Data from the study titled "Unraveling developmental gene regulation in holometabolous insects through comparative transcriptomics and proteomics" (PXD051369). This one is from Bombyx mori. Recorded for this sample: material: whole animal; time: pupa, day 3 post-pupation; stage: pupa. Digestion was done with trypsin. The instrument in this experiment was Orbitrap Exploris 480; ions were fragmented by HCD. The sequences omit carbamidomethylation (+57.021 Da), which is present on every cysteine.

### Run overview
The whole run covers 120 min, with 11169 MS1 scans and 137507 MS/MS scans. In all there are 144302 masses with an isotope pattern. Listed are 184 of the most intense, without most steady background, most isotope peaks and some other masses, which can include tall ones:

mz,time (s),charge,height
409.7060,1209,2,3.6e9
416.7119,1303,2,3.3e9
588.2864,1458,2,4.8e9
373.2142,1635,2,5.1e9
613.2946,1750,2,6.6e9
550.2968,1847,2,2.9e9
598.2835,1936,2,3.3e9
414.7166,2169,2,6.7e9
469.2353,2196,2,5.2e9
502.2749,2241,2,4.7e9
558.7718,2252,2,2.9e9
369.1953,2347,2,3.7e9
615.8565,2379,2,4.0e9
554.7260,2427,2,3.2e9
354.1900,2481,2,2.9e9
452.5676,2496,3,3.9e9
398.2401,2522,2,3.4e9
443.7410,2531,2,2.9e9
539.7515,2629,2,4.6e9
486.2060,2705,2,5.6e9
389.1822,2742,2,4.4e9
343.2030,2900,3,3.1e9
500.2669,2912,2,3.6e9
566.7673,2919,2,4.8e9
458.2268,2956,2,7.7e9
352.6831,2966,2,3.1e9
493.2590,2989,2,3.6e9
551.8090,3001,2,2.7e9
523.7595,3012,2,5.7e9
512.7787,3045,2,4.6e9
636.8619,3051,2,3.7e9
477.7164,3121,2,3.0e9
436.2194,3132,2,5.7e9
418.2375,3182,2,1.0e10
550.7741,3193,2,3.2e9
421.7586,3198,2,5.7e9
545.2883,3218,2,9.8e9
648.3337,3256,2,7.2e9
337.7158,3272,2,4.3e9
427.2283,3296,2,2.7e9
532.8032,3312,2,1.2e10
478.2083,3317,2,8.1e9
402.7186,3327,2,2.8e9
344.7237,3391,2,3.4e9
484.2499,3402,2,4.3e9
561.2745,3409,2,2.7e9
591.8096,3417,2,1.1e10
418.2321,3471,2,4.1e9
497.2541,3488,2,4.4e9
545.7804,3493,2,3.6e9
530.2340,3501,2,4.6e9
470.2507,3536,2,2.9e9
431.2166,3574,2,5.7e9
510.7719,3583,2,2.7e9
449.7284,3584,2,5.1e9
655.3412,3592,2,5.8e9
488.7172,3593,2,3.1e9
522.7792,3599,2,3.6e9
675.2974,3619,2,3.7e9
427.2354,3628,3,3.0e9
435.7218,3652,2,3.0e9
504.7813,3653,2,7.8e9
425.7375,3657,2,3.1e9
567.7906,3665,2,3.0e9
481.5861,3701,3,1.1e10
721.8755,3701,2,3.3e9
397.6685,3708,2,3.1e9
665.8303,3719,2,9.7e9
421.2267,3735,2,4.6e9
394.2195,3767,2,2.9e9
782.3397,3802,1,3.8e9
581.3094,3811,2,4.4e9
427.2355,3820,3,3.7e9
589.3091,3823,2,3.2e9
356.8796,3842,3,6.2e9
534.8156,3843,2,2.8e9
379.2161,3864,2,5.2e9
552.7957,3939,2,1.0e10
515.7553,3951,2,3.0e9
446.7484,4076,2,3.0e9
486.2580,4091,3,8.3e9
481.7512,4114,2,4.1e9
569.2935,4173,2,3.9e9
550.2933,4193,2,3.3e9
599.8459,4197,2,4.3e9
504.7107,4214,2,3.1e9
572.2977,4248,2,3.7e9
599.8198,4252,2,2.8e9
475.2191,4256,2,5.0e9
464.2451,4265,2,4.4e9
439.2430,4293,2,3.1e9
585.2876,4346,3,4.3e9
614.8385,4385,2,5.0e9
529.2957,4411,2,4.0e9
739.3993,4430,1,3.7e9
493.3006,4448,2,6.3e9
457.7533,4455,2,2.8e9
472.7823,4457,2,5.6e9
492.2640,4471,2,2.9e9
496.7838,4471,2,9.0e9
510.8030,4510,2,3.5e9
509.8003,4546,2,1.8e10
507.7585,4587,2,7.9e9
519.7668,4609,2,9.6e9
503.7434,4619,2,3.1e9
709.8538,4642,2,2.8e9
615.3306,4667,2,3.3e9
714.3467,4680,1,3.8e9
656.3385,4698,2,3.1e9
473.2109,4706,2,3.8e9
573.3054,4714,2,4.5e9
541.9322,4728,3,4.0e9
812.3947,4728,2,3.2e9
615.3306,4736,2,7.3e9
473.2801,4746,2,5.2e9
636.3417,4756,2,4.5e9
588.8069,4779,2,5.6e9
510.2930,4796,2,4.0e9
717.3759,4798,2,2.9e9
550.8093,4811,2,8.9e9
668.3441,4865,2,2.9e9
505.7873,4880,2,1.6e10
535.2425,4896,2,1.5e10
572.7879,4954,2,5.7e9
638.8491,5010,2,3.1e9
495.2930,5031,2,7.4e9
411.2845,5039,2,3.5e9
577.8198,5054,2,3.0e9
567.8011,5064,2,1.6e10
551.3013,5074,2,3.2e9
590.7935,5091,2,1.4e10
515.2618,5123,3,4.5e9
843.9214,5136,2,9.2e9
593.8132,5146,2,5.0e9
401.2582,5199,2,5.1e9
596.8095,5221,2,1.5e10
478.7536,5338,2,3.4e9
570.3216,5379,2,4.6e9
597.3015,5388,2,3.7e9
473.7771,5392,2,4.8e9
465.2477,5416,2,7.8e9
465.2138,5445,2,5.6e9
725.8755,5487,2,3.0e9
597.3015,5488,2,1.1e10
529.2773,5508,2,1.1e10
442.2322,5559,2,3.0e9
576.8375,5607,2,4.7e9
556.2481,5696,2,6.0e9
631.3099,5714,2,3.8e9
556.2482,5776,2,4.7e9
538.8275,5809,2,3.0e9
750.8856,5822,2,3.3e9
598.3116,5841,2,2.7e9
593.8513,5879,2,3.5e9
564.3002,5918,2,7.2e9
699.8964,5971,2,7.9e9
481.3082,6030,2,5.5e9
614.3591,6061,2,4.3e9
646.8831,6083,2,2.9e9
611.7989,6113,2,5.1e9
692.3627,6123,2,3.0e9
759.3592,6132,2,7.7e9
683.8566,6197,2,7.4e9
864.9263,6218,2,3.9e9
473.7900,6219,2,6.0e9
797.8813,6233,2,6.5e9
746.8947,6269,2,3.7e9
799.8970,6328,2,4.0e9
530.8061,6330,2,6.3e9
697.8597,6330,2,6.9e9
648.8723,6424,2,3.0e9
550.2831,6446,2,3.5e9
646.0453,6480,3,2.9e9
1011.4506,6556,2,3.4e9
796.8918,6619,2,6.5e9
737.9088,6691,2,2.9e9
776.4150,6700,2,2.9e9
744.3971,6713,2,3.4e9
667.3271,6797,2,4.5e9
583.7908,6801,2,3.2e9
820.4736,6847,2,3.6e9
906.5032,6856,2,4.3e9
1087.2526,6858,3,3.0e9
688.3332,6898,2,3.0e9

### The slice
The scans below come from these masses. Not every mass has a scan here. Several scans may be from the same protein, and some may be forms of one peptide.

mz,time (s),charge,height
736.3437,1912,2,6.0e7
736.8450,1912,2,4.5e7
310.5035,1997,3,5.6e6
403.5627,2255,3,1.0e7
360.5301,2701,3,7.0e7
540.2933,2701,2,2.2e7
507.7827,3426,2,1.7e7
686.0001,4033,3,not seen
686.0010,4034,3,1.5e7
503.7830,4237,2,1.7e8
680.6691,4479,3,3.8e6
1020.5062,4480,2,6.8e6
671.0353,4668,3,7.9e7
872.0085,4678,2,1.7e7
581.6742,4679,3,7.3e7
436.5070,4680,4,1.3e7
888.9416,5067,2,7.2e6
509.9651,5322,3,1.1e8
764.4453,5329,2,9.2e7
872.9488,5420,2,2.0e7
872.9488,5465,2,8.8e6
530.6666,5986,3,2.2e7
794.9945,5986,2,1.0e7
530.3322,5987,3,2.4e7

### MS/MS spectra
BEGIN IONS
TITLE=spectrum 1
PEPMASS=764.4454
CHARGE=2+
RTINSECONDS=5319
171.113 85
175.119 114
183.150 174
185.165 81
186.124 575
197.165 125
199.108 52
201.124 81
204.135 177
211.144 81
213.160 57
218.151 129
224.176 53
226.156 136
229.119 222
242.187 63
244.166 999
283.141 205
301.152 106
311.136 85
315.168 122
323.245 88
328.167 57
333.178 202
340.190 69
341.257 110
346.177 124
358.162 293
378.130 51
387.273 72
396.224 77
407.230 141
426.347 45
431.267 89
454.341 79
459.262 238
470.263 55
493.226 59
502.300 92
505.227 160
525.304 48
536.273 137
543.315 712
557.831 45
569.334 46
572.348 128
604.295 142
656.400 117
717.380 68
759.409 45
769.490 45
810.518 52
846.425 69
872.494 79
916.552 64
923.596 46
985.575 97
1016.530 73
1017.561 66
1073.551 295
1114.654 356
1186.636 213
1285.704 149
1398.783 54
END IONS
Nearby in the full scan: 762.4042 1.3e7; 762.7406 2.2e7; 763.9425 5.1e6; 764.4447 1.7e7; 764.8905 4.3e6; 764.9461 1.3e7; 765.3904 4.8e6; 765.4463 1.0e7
What each peak is: y5 (543.315), y2-H2O (186.124), y10 (1114.654), internal PTFI (459.262), b2 (229.119), y3 (333.178), y2 (204.135), internal PTFII (572.348), internal PTF (346.177), y3-H2O (315.168), y6 (656.400), internal DGK (301.152), b9 (985.575), a2 (201.124), b8 (872.494), b4-H2O (396.224), internal PIE (340.190), y8 (916.552), internal PTF-H2O (328.167), y5-H2O (525.304), y10^2+ (557.831), b7 (759.409), y7 (769.490)
Plausible peptides:
- LDGKPTFIIPIEGK - 99%

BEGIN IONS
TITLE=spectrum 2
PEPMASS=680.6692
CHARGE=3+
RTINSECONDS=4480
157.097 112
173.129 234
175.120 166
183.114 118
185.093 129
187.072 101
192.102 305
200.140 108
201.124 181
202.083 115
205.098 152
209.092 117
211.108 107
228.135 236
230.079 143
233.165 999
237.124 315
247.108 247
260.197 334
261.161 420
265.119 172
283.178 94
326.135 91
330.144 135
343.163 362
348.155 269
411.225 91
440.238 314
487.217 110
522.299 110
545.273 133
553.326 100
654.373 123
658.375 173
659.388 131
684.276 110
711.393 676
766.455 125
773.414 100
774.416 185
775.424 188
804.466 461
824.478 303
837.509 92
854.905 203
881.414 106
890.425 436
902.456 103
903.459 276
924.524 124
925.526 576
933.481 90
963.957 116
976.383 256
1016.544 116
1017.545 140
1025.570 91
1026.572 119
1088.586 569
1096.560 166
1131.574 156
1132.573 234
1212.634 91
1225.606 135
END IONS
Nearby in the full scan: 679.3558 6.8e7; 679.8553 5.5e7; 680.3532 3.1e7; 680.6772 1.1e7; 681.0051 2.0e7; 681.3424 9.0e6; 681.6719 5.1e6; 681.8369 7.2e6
What each peak is: a2 (233.165), y7 (804.466), y16^2+ (890.425), b2 (261.161), y2 (260.197), y15^2+ (854.905), y9 (1096.560), y10 (1225.606), internal PGKFD (545.273), y17^2+ (963.957), y4 (522.299), y16-H2O^2+ (881.414), internal PGK (283.178)
Plausible peptides:
- LFAGTMGHEYEPGKFDLK - 90%

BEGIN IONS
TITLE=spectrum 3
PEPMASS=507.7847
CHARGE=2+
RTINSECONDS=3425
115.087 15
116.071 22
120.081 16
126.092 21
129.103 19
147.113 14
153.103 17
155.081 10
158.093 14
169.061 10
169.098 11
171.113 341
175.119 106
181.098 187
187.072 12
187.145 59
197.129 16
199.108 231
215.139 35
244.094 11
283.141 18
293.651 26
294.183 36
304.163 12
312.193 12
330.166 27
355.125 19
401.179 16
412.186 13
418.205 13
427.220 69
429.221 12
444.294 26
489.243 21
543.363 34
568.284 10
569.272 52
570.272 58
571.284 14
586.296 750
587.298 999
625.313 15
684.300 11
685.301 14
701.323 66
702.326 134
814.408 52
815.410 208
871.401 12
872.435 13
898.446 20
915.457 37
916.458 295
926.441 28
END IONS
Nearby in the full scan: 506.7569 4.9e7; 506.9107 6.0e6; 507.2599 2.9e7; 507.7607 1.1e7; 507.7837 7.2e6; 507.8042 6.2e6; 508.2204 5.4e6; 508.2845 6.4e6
What each peak is: y1 (175.119), y5 (543.363), y4 (444.294), b4-H2O (355.125), y1-NH3 (158.093), b2 (187.072), b2-H2O (169.061)
Plausible peptides:
- EGADVVIVGR - 90%

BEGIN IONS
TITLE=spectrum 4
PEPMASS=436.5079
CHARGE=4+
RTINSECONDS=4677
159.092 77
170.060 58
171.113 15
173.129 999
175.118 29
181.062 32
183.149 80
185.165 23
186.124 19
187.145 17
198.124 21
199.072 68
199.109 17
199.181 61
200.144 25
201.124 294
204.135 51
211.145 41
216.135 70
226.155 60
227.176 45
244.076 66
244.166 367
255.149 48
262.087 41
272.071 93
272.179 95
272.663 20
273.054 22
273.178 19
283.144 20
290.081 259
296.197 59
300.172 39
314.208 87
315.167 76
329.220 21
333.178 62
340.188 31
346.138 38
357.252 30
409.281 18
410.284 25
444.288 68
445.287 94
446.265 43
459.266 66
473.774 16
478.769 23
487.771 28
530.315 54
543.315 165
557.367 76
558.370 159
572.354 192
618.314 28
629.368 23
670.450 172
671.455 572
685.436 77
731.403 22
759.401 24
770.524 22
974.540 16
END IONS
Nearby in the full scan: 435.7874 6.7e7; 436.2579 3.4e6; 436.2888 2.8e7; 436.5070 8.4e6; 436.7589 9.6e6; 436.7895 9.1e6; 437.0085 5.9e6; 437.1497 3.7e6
Compared with scan 1, the neutral mass is about 215.13 Da heavier. Shared peaks include scan 1's y2, y3 and y5. Shifted by that mass: that scan's b7 to 974.540 (b9 here).
What each peak is: y5 (543.315), y3-H2O (315.167), b2 (216.135), y3 (333.178), y2 (204.135), y4 (446.265), b9^2+ (487.771), b9-H2O^2+ (478.769), b6 (629.368), b2-H2O (198.124), b3 (329.220), y2-H2O (186.124), b2-NH3 (199.109), b9 (974.540)
Plausible peptides:
- SKLDGKPTFIIPIEGK - 90%
Another precursor seems to contribute: TVIISLPK (2+), giving b2 (201.124), y2 (244.166), b3 (314.208), y3 (357.252), y5 (557.367), y6 (670.450)

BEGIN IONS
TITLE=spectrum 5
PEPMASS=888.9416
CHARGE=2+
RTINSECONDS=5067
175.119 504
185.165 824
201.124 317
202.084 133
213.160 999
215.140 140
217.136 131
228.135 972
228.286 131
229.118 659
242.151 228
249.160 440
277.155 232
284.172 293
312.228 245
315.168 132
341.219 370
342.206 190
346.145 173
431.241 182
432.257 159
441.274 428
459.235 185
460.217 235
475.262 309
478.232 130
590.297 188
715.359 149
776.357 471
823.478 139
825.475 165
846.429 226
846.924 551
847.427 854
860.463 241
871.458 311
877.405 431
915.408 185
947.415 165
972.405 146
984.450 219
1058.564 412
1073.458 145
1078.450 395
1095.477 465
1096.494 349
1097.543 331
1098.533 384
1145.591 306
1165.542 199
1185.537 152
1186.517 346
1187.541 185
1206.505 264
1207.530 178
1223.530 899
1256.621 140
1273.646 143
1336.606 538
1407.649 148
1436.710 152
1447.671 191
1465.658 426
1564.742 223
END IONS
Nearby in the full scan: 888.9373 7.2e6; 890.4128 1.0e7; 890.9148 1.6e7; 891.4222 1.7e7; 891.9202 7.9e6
What each peak is: b2 (213.160), y10 (1223.530), a2 (185.165), internal VE (229.118), y11 (1336.606), y1 (175.119), y7 (776.357), y9 (1095.477), y8 (877.405), b4 (441.274), y12 (1465.658), b9 (1058.564), y9-NH3 (1078.450), internal VE-CO (201.124), y4 (475.262), y10-NH3 (1206.505), b3 (312.228), internal IQW(+31.99) (460.217), internal IQ (242.151), y13 (1564.742), y12-H2O (1447.671), internal VEI (342.206), y5 (590.297)
Plausible peptides:
- LVVEIQW(+31.99)TGEDQTAR - 90%

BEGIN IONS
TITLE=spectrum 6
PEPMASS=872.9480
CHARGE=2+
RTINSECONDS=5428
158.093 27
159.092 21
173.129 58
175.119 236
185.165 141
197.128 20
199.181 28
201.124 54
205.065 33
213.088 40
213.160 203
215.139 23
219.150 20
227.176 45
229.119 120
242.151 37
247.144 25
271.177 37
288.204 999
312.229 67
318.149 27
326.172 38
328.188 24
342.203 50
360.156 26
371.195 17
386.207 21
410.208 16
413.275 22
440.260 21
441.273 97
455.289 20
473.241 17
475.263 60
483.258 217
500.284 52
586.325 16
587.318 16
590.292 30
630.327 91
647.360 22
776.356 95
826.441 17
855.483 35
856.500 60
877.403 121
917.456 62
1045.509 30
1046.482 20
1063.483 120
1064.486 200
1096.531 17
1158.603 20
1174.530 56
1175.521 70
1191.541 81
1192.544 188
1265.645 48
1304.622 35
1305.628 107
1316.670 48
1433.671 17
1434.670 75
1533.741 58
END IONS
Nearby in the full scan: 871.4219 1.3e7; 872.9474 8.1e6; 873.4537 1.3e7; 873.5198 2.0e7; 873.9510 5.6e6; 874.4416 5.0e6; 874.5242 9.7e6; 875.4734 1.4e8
Compared with scan 5, this peptide measures about 31.99 Da lighter. Recurring here: that scan's b2, b3, b4, y1, y4, y5, y7 and y8. Moved by the same mass: scan 5's y9 to 1063.483, y10 to 1191.541, y11 to 1304.622, y12 to 1433.671.
What each peak is: y1 (175.119), b2 (213.160), a2 (185.165), y8 (877.403), y9 (1063.483), b4 (441.273), y7 (776.356), y10 (1191.541), b3 (312.229), y4 (475.263), internal VEI (342.203), y11 (1304.622), y5 (590.292), y1-NH3 (158.093), internal VVE (328.188), a4 (413.275), imm(W) (159.092), y12 (1433.671), internal EIQ (371.195)
Plausible peptides:
- LVVEIQWTGEDQTAR - 99%

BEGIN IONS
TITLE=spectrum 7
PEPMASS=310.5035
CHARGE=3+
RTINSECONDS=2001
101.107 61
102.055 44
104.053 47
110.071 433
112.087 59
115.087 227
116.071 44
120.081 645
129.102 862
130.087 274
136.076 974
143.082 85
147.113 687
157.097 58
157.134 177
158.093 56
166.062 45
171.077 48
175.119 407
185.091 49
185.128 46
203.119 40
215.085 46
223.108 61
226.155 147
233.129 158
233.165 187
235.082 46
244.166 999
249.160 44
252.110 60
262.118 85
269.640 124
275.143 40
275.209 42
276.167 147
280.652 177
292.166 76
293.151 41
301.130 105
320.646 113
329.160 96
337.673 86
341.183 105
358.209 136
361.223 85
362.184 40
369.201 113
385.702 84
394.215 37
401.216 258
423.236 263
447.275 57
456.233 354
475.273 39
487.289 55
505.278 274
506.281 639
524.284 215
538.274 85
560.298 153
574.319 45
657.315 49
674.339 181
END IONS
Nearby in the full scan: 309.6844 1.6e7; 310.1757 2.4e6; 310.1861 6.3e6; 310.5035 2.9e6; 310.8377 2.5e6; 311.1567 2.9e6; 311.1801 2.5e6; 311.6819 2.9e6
What each peak is: imm(F) (120.081), imm(H) (110.071), y1 (175.119), y3 (423.236), a2 (115.087), y5 (674.339), y4^2+ (280.652), y4 (560.298), y2 (276.167), y5-NH3^2+ (329.160), y5^2+ (337.673), b2 (143.082), y6-NH3^2+ (385.702), imm(R-NH3) (112.087), y1-NH3 (158.093), y5-NH3 (657.315), y3-H2O^2+ (203.119), y6^2+ (394.215)
Plausible peptides:
- AALNHFTR - 99%

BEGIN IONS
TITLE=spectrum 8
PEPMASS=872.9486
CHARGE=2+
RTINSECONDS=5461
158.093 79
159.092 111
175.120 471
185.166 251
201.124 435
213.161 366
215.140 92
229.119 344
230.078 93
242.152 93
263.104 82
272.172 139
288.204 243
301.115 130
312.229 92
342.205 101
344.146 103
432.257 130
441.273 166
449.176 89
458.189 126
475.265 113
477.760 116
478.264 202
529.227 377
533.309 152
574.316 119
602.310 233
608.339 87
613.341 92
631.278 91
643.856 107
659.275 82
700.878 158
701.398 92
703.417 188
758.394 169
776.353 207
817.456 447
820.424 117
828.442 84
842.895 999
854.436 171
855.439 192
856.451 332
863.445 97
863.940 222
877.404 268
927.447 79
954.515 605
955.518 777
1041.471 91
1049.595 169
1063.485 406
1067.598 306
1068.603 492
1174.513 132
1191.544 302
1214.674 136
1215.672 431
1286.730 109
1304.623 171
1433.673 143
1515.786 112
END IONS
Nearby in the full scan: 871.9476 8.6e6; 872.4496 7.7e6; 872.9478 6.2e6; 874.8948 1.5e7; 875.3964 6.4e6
Same precursor as scan 6. Recurring here: that scan's y1, y4, y7, y8, y9, y10, y11 and y12.
What each peak is: y1 (175.120), y9 (1063.485), b2 (213.161), y10 (1191.544), y8 (877.404), a2 (185.166), prec-H2O^2+ (863.940), y7 (776.353), y11 (1304.623), b4 (441.273), y12 (1433.673), y10-NH3 (1174.513), y4 (475.265), imm(W) (159.092), internal VEI (342.205), b3 (312.229), y1-NH3 (158.093)
Plausible peptides:
- LVVEIQWTGEDQTAR - 99%
Another precursor seems to contribute: DIDNAFLHNGITSGLR (2+), giving b2 (229.119), y2 (288.204), b3 (344.146), y4 (432.257), b4 (458.189), b5 (529.227), y5 (533.309), y7 (703.417), y8 (817.456), y9 (954.515), y10 (1067.598), y11 (1214.674)

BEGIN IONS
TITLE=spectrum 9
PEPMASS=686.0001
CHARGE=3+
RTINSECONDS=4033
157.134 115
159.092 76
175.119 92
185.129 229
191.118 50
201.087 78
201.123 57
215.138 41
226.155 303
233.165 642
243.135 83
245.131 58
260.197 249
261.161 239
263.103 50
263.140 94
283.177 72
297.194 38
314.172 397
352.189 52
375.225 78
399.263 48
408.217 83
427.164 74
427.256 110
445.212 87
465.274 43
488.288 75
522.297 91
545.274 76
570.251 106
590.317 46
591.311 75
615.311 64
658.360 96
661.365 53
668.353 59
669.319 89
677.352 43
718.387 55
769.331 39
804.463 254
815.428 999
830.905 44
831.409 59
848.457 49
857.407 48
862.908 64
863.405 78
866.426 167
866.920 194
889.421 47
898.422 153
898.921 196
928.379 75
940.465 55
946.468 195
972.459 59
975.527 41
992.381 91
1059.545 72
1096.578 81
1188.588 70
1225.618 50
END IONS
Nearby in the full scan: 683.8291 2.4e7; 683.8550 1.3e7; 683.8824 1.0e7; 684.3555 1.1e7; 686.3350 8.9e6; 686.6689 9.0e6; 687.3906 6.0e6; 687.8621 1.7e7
Compared with scan 2, this peptide measures about 15.99 Da heavier. Shared peaks include that scan's b2, y2, y4, y7, y9 and y10. Moved by the same mass, divided by the ion's charge: that scan's y15^2+ to 862.908, y16^2+ to 898.422.
What each peak is: a2 (233.165), y7 (804.463), y2 (260.197), b2 (261.161), y16^2+ iso1 (898.921), y16-CH4SO^2+ iso1 (866.920), y16-CH4SO^2+ (866.426), y16^2+ (898.422), internal PGKFDL (658.360), y4 (522.297), y9 (1096.578), y15^2+ iso1 (863.405), y3 (375.225), internal PGKFD (545.274), internal PGK (283.177), y15^2+ (862.908), y15-CH4SO^2+ iso1 (831.409), y10 (1225.618), y16-H2O^2+ (889.421), y15-CH4SO^2+ (830.905)
Plausible peptides:
- LFAGTM(+15.99)GHEYEPGKFDLK - 90%
Another precursor seems to contribute: IAELMPGASGAEVK (2+), giving b2 (185.129), b3 (314.172), b4 (427.256), y6 (590.317), y9 (815.428), y10 (946.468)

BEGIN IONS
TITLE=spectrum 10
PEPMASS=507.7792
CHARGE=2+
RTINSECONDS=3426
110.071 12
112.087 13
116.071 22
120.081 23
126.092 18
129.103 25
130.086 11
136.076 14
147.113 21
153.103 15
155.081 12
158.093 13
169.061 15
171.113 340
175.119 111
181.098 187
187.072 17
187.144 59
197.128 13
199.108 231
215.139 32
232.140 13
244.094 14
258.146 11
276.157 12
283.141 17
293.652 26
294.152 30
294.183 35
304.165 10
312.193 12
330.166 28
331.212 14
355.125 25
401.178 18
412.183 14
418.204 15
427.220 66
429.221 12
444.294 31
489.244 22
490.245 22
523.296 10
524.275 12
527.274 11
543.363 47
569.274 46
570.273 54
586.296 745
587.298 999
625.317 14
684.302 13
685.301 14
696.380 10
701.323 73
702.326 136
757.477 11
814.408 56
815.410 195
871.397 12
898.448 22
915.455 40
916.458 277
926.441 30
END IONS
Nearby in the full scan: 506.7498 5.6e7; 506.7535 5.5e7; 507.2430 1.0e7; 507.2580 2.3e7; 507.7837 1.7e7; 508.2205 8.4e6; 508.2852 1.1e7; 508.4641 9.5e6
Same precursor as scan 3 and at about the same time. Shared peaks include scan 3's b2, y1, y4 and y5.
What each peak is: y1 (175.119), y5 (543.363), y4 (444.294), b4-H2O (355.125), b2 (187.072), b2-H2O (169.061), y3 (331.212), y1-NH3 (158.093), imm(R-NH3) (112.087), y2 (232.140)
Plausible peptides:
- EGADVVIVGR - 90%

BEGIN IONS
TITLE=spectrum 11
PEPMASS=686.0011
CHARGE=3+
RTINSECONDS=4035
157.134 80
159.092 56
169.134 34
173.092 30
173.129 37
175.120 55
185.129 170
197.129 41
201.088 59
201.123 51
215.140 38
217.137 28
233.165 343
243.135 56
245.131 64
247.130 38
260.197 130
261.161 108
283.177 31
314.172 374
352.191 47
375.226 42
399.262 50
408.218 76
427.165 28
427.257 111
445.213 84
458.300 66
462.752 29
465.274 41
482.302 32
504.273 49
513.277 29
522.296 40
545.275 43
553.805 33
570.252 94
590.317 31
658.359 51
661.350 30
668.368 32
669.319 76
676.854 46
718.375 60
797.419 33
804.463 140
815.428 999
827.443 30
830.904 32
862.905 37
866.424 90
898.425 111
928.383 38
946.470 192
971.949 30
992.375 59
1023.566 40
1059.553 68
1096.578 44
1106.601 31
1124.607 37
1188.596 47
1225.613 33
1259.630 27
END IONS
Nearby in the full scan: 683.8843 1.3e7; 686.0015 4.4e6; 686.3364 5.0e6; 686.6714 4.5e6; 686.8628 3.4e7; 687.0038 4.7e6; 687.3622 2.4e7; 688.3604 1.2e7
Same precursor as scan 9 and at about the same time. The peaks in common include that scan's y2, y3, y4, y7, y9, y10, y15^2+ and y16^2+.
What each peak is: a2 (233.165), y7 (804.463), y2 (260.197), y16^2+ (898.425), b2 (261.161), y16-CH4SO^2+ (866.424), internal PGKFDL (658.359), y9 (1096.578), internal PGKFD (545.275), y3 (375.226), y4 (522.296), y15^2+ (862.905), y10 (1225.613), y15-CH4SO^2+ (830.904), internal PGK (283.177), y17^2+ (971.949)
Plausible peptides:
- LFAGTM(+15.99)GHEYEPGKFDLK - 99%
Another precursor seems to contribute: IAELMPGASGAEVK (2+), giving b2 (185.129), b3 (314.172), b4 (427.257), y6 (590.317), y7 (661.350), y8 (718.375), y9 (815.428), y10 (946.470), y11 (1059.553), y12 (1188.596), y13 (1259.630)

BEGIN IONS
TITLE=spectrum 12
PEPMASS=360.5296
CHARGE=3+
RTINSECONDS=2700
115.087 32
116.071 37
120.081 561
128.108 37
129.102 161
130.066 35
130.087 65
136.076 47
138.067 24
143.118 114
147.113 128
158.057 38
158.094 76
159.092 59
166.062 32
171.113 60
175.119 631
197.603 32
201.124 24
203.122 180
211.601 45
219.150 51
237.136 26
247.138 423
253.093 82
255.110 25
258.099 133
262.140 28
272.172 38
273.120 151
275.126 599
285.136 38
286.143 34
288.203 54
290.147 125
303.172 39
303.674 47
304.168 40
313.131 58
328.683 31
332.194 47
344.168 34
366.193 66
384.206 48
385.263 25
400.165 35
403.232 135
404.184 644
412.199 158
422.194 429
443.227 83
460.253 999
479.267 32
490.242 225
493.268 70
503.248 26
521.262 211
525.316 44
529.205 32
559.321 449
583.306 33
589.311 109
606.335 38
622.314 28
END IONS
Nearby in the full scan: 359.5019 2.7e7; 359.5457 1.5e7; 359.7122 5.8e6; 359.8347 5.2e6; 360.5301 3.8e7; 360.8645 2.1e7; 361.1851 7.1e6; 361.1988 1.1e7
What each peak is: y4 (460.253), b3-H2O (404.184), y1 (175.119), b2 (275.126), imm(F) (120.081), y5 (559.321), b3 (422.194), b4 (521.262), y2-NH3 (273.120), y3 (403.232), y2 (290.147), internal GL-CO (143.118), y4-NH3 (443.227), y1-NH3 (158.094), a4 (493.268), internal GL (171.113), internal HFV (384.206), b3^2+ (211.601), internal HF (285.136), internal GLD (286.143), b4-H2O (503.248), b2^2+ (138.067)
Plausible peptides:
- HHFVVGLDR - 99%

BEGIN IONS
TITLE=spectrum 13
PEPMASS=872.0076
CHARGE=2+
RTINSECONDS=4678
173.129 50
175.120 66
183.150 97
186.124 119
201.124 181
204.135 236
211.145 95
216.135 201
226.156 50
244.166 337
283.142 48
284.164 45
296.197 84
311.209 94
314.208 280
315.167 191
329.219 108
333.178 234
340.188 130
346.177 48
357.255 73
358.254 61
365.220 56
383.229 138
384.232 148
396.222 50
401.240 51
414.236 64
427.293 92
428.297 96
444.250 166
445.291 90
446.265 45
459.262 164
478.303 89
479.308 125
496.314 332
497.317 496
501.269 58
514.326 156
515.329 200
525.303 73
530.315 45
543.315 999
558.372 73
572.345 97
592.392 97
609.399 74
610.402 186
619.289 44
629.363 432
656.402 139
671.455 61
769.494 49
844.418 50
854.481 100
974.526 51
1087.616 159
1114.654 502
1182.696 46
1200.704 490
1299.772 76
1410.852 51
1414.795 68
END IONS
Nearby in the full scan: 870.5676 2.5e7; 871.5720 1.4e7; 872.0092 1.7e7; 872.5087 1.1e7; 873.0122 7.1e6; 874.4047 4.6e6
Same neutral mass as scan 4, at another charge and at about the same time. Recurring here: scan 4's b2, b3, b6, b9, y2, y3, y4 and y5.
What each peak is: y5 (543.315), y10 (1114.654), b11 (1200.704), b6 (629.363), y2 (204.135), y3 (333.178), b2 (216.135), y3-H2O (315.167), b4 (444.250), internal PTFI (459.262), b10 (1087.616), y6 (656.402), internal PIE (340.188), y2-H2O (186.124), b3 (329.219), internal PTFII (572.345), internal IP-CO (183.150), internal IP (211.145), b3-H2O (311.209), y12 (1299.772), y5-H2O (525.303), y13 (1414.795), b8^2+ (414.236), b5 (501.269), b13 (1410.852), b9 (974.526), internal KP (226.156), internal PTF (346.177), b11-H2O (1182.696), y4 (446.265)
Plausible peptides:
- SKLDGKPTFIIPIEGK - 99%

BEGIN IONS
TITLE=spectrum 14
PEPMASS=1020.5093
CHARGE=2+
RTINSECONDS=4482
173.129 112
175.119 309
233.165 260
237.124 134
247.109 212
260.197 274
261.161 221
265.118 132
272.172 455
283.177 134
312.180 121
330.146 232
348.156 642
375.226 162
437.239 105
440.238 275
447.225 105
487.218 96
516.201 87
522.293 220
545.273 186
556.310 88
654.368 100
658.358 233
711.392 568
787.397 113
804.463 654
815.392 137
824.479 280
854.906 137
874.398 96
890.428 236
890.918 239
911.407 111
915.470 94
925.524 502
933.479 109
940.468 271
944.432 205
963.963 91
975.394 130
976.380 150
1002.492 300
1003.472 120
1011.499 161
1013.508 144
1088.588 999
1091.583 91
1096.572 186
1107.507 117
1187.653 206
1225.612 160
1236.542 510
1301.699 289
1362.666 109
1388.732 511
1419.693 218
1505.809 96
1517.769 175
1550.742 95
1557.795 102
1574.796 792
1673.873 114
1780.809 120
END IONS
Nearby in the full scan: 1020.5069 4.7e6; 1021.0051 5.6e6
The same neutral mass as scan 2, in a different charge state and at about the same time. Recurring here: that scan's y2, y4, y7, y9, y10, y15^2+, y16^2+ and y17^2+.
What each peak is: y7 (804.463), b11 (1236.542), y2 (260.197), a2 (233.165), b16^2+ (890.918), y16^2+ (890.428), internal PGKFDL (658.358), b2 (261.161), y4 (522.293), y12 (1419.693), b9 (944.432), internal PGKFD (545.273), y9 (1096.572), y3 (375.226), prec-H2O^2+ (1011.499), y10 (1225.612), b8 (815.392), y15^2+ (854.906), internal PGK (283.177), b16 (1780.809), b10 (1107.507), a8 (787.397), y11 (1362.666), y13 (1550.742), y17^2+ (963.963)
Plausible peptides:
- LFAGTMGHEYEPGKFDLK - 90%
Another precursor seems to contribute: YTTVGESNVYTLGTIGAHR (2+), giving y1 (175.119), b2 (265.118), y2 (312.180), y4 (440.238), y6 (654.368), y7 (711.392), y8 (824.479), y9 (925.524), y10 (1088.588), y11 (1187.653), y12 (1301.699), y13 (1388.732), y14 (1517.769), y15 (1574.796), y16 (1673.873)

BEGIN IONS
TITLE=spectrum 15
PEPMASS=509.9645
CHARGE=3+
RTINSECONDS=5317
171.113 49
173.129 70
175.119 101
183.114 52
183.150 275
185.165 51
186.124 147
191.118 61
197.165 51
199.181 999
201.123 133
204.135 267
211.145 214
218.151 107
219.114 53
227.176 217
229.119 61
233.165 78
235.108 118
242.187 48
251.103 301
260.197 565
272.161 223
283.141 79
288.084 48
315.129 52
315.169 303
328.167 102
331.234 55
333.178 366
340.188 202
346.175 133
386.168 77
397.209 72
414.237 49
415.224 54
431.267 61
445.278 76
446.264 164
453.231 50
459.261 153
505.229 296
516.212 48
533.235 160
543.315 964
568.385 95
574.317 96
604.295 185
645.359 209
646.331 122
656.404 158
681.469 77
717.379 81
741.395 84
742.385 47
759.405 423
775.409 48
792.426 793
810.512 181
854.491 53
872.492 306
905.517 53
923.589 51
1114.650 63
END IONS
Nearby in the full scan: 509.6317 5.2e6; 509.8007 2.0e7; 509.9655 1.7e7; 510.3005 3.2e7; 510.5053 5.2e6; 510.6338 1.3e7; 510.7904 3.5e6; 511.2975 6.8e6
Same neutral mass as scan 1, in a different charge state and at about the same time. Shared peaks include scan 1's b2, b7, b8, y2, y3, y5, y6 and y10.
What each peak is: y5 (543.315), b7 (759.405), y3 (333.178), b8 (872.492), y3-H2O (315.169), y2 (204.135), y5^2+ (272.161), internal PIE (340.188), y4 (446.264), y6 (656.404), internal PTFI (459.261), y2-H2O (186.124), a2 (201.123), internal PTF (346.175), internal PTF-H2O (328.167), b7-H2O (741.395), b4-NH3 (397.209), y10 (1114.650), b2 (229.119), b8-H2O (854.491), b4 (414.237), b7-NH3 (742.385)
Plausible peptides:
- LDGKPTFIIPIEGK - 99%
Another precursor seems to contribute: LIFAENAIK (2+), giving b2 (227.176), y2 (260.197), y3 (331.234), y4 (445.278), y5 (574.317), y6 (645.359), y7 (792.426), y8 (905.517)

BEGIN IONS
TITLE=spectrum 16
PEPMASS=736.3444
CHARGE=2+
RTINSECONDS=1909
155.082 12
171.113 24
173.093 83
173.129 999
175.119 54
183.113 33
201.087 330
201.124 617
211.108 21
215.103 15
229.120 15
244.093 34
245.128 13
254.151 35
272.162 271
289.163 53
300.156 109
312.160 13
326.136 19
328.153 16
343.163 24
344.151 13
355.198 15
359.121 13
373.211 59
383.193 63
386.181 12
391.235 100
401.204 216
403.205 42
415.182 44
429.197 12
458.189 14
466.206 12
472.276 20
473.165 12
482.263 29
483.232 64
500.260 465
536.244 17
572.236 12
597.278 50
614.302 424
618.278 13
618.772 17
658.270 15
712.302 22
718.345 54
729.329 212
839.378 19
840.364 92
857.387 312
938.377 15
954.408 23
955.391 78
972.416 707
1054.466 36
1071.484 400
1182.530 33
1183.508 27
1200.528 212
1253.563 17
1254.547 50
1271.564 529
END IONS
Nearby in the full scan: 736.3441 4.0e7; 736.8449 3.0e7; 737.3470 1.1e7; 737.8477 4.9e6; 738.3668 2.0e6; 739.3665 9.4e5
What each peak is: a2 (173.129), b2 (201.124), y11 (1271.564), y4 (500.260), y5 (614.302), y9 (1071.484), internal AE (201.087), y7 (857.387), b3 (272.162), b4 (401.204), y6 (729.329), y10 (1200.528), internal VAE (300.156), internal AE-CO (173.093), y4-NH3 (483.232), b4-H2O (383.193), a4 (373.211), y1 (175.119), y2 (289.163), y11-NH3 (1254.547), internal AEVD (415.182), y3 (403.205), y9-NH3 (1054.466), b3-H2O (254.151), internal DQ (244.093), b2-H2O (183.113), b5-H2O (482.263), internal VDQ (343.163), internal VA (171.113), y6-NH3 (712.302), internal EV-H2O (211.108), y7-H2O (839.378), y9^2+ (536.244), y11-H2O (1253.563), internal EV (229.120), internal VD (215.103), internal VDQD (458.189), internal DQD (359.121), internal DQDN (473.165), y7^2+ (429.197), y3-NH3 (386.181)
Plausible peptides:
- TVAEVDQDNPNNR - 99%

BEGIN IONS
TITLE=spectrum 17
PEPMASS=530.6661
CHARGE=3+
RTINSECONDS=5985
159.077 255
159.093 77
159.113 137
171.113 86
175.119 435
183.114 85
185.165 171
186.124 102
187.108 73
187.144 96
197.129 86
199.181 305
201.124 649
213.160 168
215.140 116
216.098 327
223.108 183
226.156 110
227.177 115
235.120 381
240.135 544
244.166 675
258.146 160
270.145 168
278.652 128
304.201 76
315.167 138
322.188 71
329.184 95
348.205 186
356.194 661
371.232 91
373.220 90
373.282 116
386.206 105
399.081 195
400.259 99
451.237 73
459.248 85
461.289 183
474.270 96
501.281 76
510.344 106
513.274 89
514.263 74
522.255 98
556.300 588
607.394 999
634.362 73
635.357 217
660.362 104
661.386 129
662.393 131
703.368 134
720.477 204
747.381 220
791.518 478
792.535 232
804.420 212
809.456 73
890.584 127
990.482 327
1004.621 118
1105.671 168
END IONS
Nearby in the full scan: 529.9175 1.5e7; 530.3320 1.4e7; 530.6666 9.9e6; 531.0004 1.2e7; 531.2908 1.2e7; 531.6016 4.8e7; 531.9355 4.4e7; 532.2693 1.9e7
What each peak is: y5 (607.394), b3-H2O (240.135), y7 (791.518), b2 (159.077), y6 (720.477), internal IPH (348.205), internal IPHL (461.289), y10 (1105.671), b3 (258.146), internal TNV (315.167), y8 (890.584), y9 (1004.621), y3 (373.282), y4 (510.344), internal TNVA (386.206), y3^2+ (187.144), internal ITN (329.184), b4 (371.232), y5^2+ (304.201)
Plausible peptides:
- ASVLITNVAIPHLIK via the M+1 peak - 99%

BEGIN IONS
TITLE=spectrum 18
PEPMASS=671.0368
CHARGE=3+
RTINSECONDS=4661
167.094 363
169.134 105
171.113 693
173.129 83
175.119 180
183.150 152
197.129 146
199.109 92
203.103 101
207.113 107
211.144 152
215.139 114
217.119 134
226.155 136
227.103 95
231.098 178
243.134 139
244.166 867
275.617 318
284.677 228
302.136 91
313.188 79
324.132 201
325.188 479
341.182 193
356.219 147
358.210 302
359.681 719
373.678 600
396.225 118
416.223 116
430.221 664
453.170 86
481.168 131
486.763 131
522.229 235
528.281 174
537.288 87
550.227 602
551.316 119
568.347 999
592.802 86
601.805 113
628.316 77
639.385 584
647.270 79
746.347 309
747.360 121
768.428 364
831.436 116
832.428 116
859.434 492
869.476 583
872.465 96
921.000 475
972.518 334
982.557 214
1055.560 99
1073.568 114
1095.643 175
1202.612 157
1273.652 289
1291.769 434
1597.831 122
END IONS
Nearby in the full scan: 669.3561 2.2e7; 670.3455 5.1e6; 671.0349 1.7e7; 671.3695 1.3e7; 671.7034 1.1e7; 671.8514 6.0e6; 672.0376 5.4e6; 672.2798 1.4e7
What each peak is: no assignments
Plausible peptides: unidentified

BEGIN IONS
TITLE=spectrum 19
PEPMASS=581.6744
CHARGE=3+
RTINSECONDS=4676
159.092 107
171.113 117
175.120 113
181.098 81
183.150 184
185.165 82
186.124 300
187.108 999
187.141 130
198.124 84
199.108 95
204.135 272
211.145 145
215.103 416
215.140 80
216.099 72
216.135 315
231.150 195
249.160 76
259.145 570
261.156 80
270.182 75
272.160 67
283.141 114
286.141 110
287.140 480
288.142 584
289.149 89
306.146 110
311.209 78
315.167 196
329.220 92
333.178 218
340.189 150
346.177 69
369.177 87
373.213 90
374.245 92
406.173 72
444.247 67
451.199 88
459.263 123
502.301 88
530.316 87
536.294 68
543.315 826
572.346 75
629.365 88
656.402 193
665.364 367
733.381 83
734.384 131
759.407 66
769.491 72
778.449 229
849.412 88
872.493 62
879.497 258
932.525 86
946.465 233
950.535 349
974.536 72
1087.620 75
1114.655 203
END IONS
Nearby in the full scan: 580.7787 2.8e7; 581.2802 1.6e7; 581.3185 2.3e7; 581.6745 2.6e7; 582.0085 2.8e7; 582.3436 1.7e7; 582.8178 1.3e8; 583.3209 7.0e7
Same neutral mass as scan 13, in a different charge state and at about the same time. Shared peaks include scan 13's b6, b9, b10, y2, y3, y5, y6 and y10.
What each peak is: y2-NH3 (187.108), y5 (543.315), b2 (216.135), y2-H2O (186.124), y2 (204.135), y3 (333.178), y10 (1114.655), y3-H2O (315.167), y6 (656.402), internal PIE (340.189), internal PTFI (459.263), internal LDG (286.141), b2-NH3 (199.108), internal FII (374.245), b3 (329.220), b6 (629.365), b2-H2O (198.124), b3-H2O (311.209), b10 (1087.620), internal PTFII (572.346), b9 (974.536), y7 (769.491), internal PTF (346.177), b4 (444.247), y5^2+ (272.160)
Plausible peptides:
- SKLDGKPTFIIPIEGK - 99%

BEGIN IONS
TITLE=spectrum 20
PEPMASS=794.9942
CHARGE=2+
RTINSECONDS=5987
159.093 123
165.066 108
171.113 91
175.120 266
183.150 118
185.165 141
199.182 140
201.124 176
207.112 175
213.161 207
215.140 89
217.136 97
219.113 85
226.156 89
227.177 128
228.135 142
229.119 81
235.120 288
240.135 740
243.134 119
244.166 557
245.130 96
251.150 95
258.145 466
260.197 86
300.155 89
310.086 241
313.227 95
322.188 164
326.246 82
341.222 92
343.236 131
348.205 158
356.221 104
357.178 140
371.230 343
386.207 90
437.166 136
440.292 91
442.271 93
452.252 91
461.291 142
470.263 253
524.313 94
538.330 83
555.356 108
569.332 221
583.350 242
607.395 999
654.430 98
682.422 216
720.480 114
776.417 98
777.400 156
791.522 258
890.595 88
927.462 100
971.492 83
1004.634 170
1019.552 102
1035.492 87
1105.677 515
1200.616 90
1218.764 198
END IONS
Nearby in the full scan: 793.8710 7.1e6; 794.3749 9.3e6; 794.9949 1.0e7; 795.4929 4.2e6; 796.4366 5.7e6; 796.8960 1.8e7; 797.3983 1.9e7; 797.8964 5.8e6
What each peak is: y5 (607.395), b3-H2O (240.135), y10 (1105.677), b3 (258.145), b4 (371.230), y7 (791.522), y11 (1218.764), y9 (1004.634), internal IPH (348.205), internal IPHL (461.291), a4 (343.236), y6 (720.480), internal LITN (442.271), internal TNVA (386.207), y8 (890.595), y2 (260.197), internal VLI (326.246)
Plausible peptides:
- ASVLITNVAIPHLIK - 99%

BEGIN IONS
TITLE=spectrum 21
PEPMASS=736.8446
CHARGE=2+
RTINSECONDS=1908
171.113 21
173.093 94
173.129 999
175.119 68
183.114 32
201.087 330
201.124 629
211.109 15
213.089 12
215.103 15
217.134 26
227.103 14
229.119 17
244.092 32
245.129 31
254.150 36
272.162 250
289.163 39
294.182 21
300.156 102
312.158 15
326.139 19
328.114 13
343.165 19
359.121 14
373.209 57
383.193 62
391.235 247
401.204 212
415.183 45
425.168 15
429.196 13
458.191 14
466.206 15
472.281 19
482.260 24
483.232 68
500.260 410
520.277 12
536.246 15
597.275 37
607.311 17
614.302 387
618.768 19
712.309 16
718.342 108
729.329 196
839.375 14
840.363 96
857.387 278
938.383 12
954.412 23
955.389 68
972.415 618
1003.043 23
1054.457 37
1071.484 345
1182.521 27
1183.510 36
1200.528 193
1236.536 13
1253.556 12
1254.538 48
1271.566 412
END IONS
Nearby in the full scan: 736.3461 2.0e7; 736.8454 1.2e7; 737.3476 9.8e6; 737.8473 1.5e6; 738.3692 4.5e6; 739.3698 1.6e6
What each peak is: a2 (173.129), b2 (201.124), y11 (1271.566), y4 (500.260), y5 (614.302), y9 (1071.484), internal AE (201.087), y7 (857.387), b3 (272.162), b4 (401.204), y6 (729.329), y10 (1200.528), internal VAE (300.156), internal AE-CO (173.093), y4-NH3 (483.232), y1 (175.119), b4-H2O (383.193), a4 (373.209), y11-NH3 (1254.538), internal AEVD (415.183), y2 (289.163), y5-NH3 (597.275), y9-NH3 (1054.457), b3-H2O (254.150), b2-H2O (183.114), internal DQ (244.092), y10-H2O (1182.521), b5-H2O (482.260), b9-H2O (954.412), internal VA (171.113), internal VDQ (343.165), internal EV (229.119), y6-NH3 (712.309), y9^2+ (536.246), internal EV-H2O (211.109), internal VD (215.103), internal VDQD (458.191), internal DQD (359.121), y7-H2O (839.375), y7^2+ (429.196), y11-H2O (1253.556)
Plausible peptides:
- TVAEVDQDNPNNR via the M+1 peak - 99%

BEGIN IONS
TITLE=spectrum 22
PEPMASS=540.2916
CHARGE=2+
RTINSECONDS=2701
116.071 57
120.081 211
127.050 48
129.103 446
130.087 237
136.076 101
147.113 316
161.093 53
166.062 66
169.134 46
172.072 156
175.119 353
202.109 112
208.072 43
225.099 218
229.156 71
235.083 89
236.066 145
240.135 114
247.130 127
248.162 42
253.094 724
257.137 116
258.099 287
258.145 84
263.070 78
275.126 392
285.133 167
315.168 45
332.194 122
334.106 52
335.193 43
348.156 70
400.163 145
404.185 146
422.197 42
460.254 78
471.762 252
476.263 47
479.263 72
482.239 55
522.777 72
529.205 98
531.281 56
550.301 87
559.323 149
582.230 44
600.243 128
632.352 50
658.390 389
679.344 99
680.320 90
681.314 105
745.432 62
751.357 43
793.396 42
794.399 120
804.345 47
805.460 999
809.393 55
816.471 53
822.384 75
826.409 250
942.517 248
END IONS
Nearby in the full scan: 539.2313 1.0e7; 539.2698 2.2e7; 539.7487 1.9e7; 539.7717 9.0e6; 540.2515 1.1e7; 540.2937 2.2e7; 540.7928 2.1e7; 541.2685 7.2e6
The same neutral mass as scan 12, in a different charge state and at about the same time. Shared peaks include scan 12's b2, b3, y1, y4 and y5.
What each peak is: y7 (805.460), b2 (275.126), y6 (658.390), y1 (175.119), y8^2+ (471.762), y8 (942.517), imm(F) (120.081), y5 (559.323), b3-H2O (404.185), a2 (247.130), y4 (460.254), b3 (422.197)
Plausible peptides:
- HHFVVGLDR - 99%
Another precursor seems to contribute: DHFEAFGQK (2+), giving y1 (147.113), b2 (253.094), y3 (332.194), b3 (400.163), y4 (479.263), b4 (529.205), y5 (550.301), b5 (600.243), y6 (679.344), y7 (826.409)

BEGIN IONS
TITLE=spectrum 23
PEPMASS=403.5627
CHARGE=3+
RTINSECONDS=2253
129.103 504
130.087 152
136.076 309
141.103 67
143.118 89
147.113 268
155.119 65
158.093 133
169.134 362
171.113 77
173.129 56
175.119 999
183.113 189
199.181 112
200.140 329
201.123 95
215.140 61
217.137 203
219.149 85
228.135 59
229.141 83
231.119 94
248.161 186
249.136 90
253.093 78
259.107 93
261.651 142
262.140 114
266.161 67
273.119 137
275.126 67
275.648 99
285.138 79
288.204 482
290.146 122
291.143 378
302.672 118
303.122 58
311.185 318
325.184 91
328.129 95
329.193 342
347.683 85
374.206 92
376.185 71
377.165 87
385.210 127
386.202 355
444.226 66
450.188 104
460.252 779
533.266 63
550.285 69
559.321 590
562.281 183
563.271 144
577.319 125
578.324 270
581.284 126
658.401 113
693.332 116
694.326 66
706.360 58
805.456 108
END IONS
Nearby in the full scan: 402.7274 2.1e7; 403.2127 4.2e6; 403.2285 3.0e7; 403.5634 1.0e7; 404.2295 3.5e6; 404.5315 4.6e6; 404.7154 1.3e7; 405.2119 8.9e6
What each peak is: y1 (175.119), y4 (460.252), y5 (559.321), y3-NH3 (386.202), y2-NH3 (273.119), y1-NH3 (158.093), b3-H2O (385.210), y2 (290.146), b7 (805.456), b4^2+ (275.648), b5^2+ (325.184), b2-NH3 (249.136), b4 (550.285), b2 (266.161), b4-NH3 (533.266)
Plausible peptides:
- KHHFVVGLDR via the M+1 peak - 99%

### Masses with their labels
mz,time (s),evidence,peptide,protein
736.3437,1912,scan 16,TVAEVDQDNPNNR,Regucalcin (A0A8R2AL58)
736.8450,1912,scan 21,TVAEVDQDNPNNR via the M+1 peak,Regucalcin (A0A8R2AL58)
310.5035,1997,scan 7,AALNHFTR,Uncharacterized protein (A0A8R2HT78)
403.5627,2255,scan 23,KHHFVVGLDR via the M+1 peak,Regucalcin (A0A8R2AL58)
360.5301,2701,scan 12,HHFVVGLDR,Regucalcin (A0A8R2AL58)
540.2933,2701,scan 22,HHFVVGLDR,Regucalcin (A0A8R2AL58)
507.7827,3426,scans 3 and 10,EGADVVIVGR,Uncharacterized protein (A0A8R2HT78)
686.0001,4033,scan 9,LFAGTM(+15.99)GHEYEPGKFDLK,Regucalcin (A0A8R2AL58)
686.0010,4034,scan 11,LFAGTM(+15.99)GHEYEPGKFDLK,Regucalcin (A0A8R2AL58)
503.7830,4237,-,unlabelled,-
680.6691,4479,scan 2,LFAGTMGHEYEPGKFDLK,Regucalcin (A0A8R2AL58)
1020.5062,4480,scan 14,LFAGTMGHEYEPGKFDLK,Regucalcin (A0A8R2AL58)
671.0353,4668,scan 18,unlabelled,-
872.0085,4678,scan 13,SKLDGKPTFIIPIEGK,Regucalcin (A0A8R2AL58)
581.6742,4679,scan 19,SKLDGKPTFIIPIEGK,Regucalcin (A0A8R2AL58)
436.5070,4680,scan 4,SKLDGKPTFIIPIEGK,Regucalcin (A0A8R2AL58)
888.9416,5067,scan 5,LVVEIQW(+31.99)TGEDQTAR,Regucalcin (A0A8R2AL58)
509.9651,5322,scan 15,LDGKPTFIIPIEGK,Regucalcin (A0A8R2AL58)
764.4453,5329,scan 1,LDGKPTFIIPIEGK,Regucalcin (A0A8R2AL58)
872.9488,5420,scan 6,LVVEIQWTGEDQTAR,Regucalcin (A0A8R2AL58)
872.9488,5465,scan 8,LVVEIQWTGEDQTAR,Regucalcin (A0A8R2AL58)
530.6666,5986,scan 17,ASVLITNVAIPHLIK via the M+1 peak,Uncharacterized protein (A0A8R2HT78)
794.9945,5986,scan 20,ASVLITNVAIPHLIK,Uncharacterized protein (A0A8R2HT78)
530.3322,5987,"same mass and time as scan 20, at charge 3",ASVLITNVAIPHLIK,Uncharacterized protein (A0A8R2HT78)

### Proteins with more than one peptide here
- Scans 1, 2, 4, 5, 6, 8, 9, 11, 12, 13, 14, 15, 16, 19, 21, 22 and 23: 7 peptides of Regucalcin (101745537, A0A8R2AL58). These scans cover residues 61-101, 105-117 and 129-146 of its 315 residues.
- Scans 3, 7, 10, 17 and 20: 3 peptides of Uncharacterized protein (A0A8R2HT78). These scans cover residues 28-37, 117-131 and 160-167 of its 249 residues.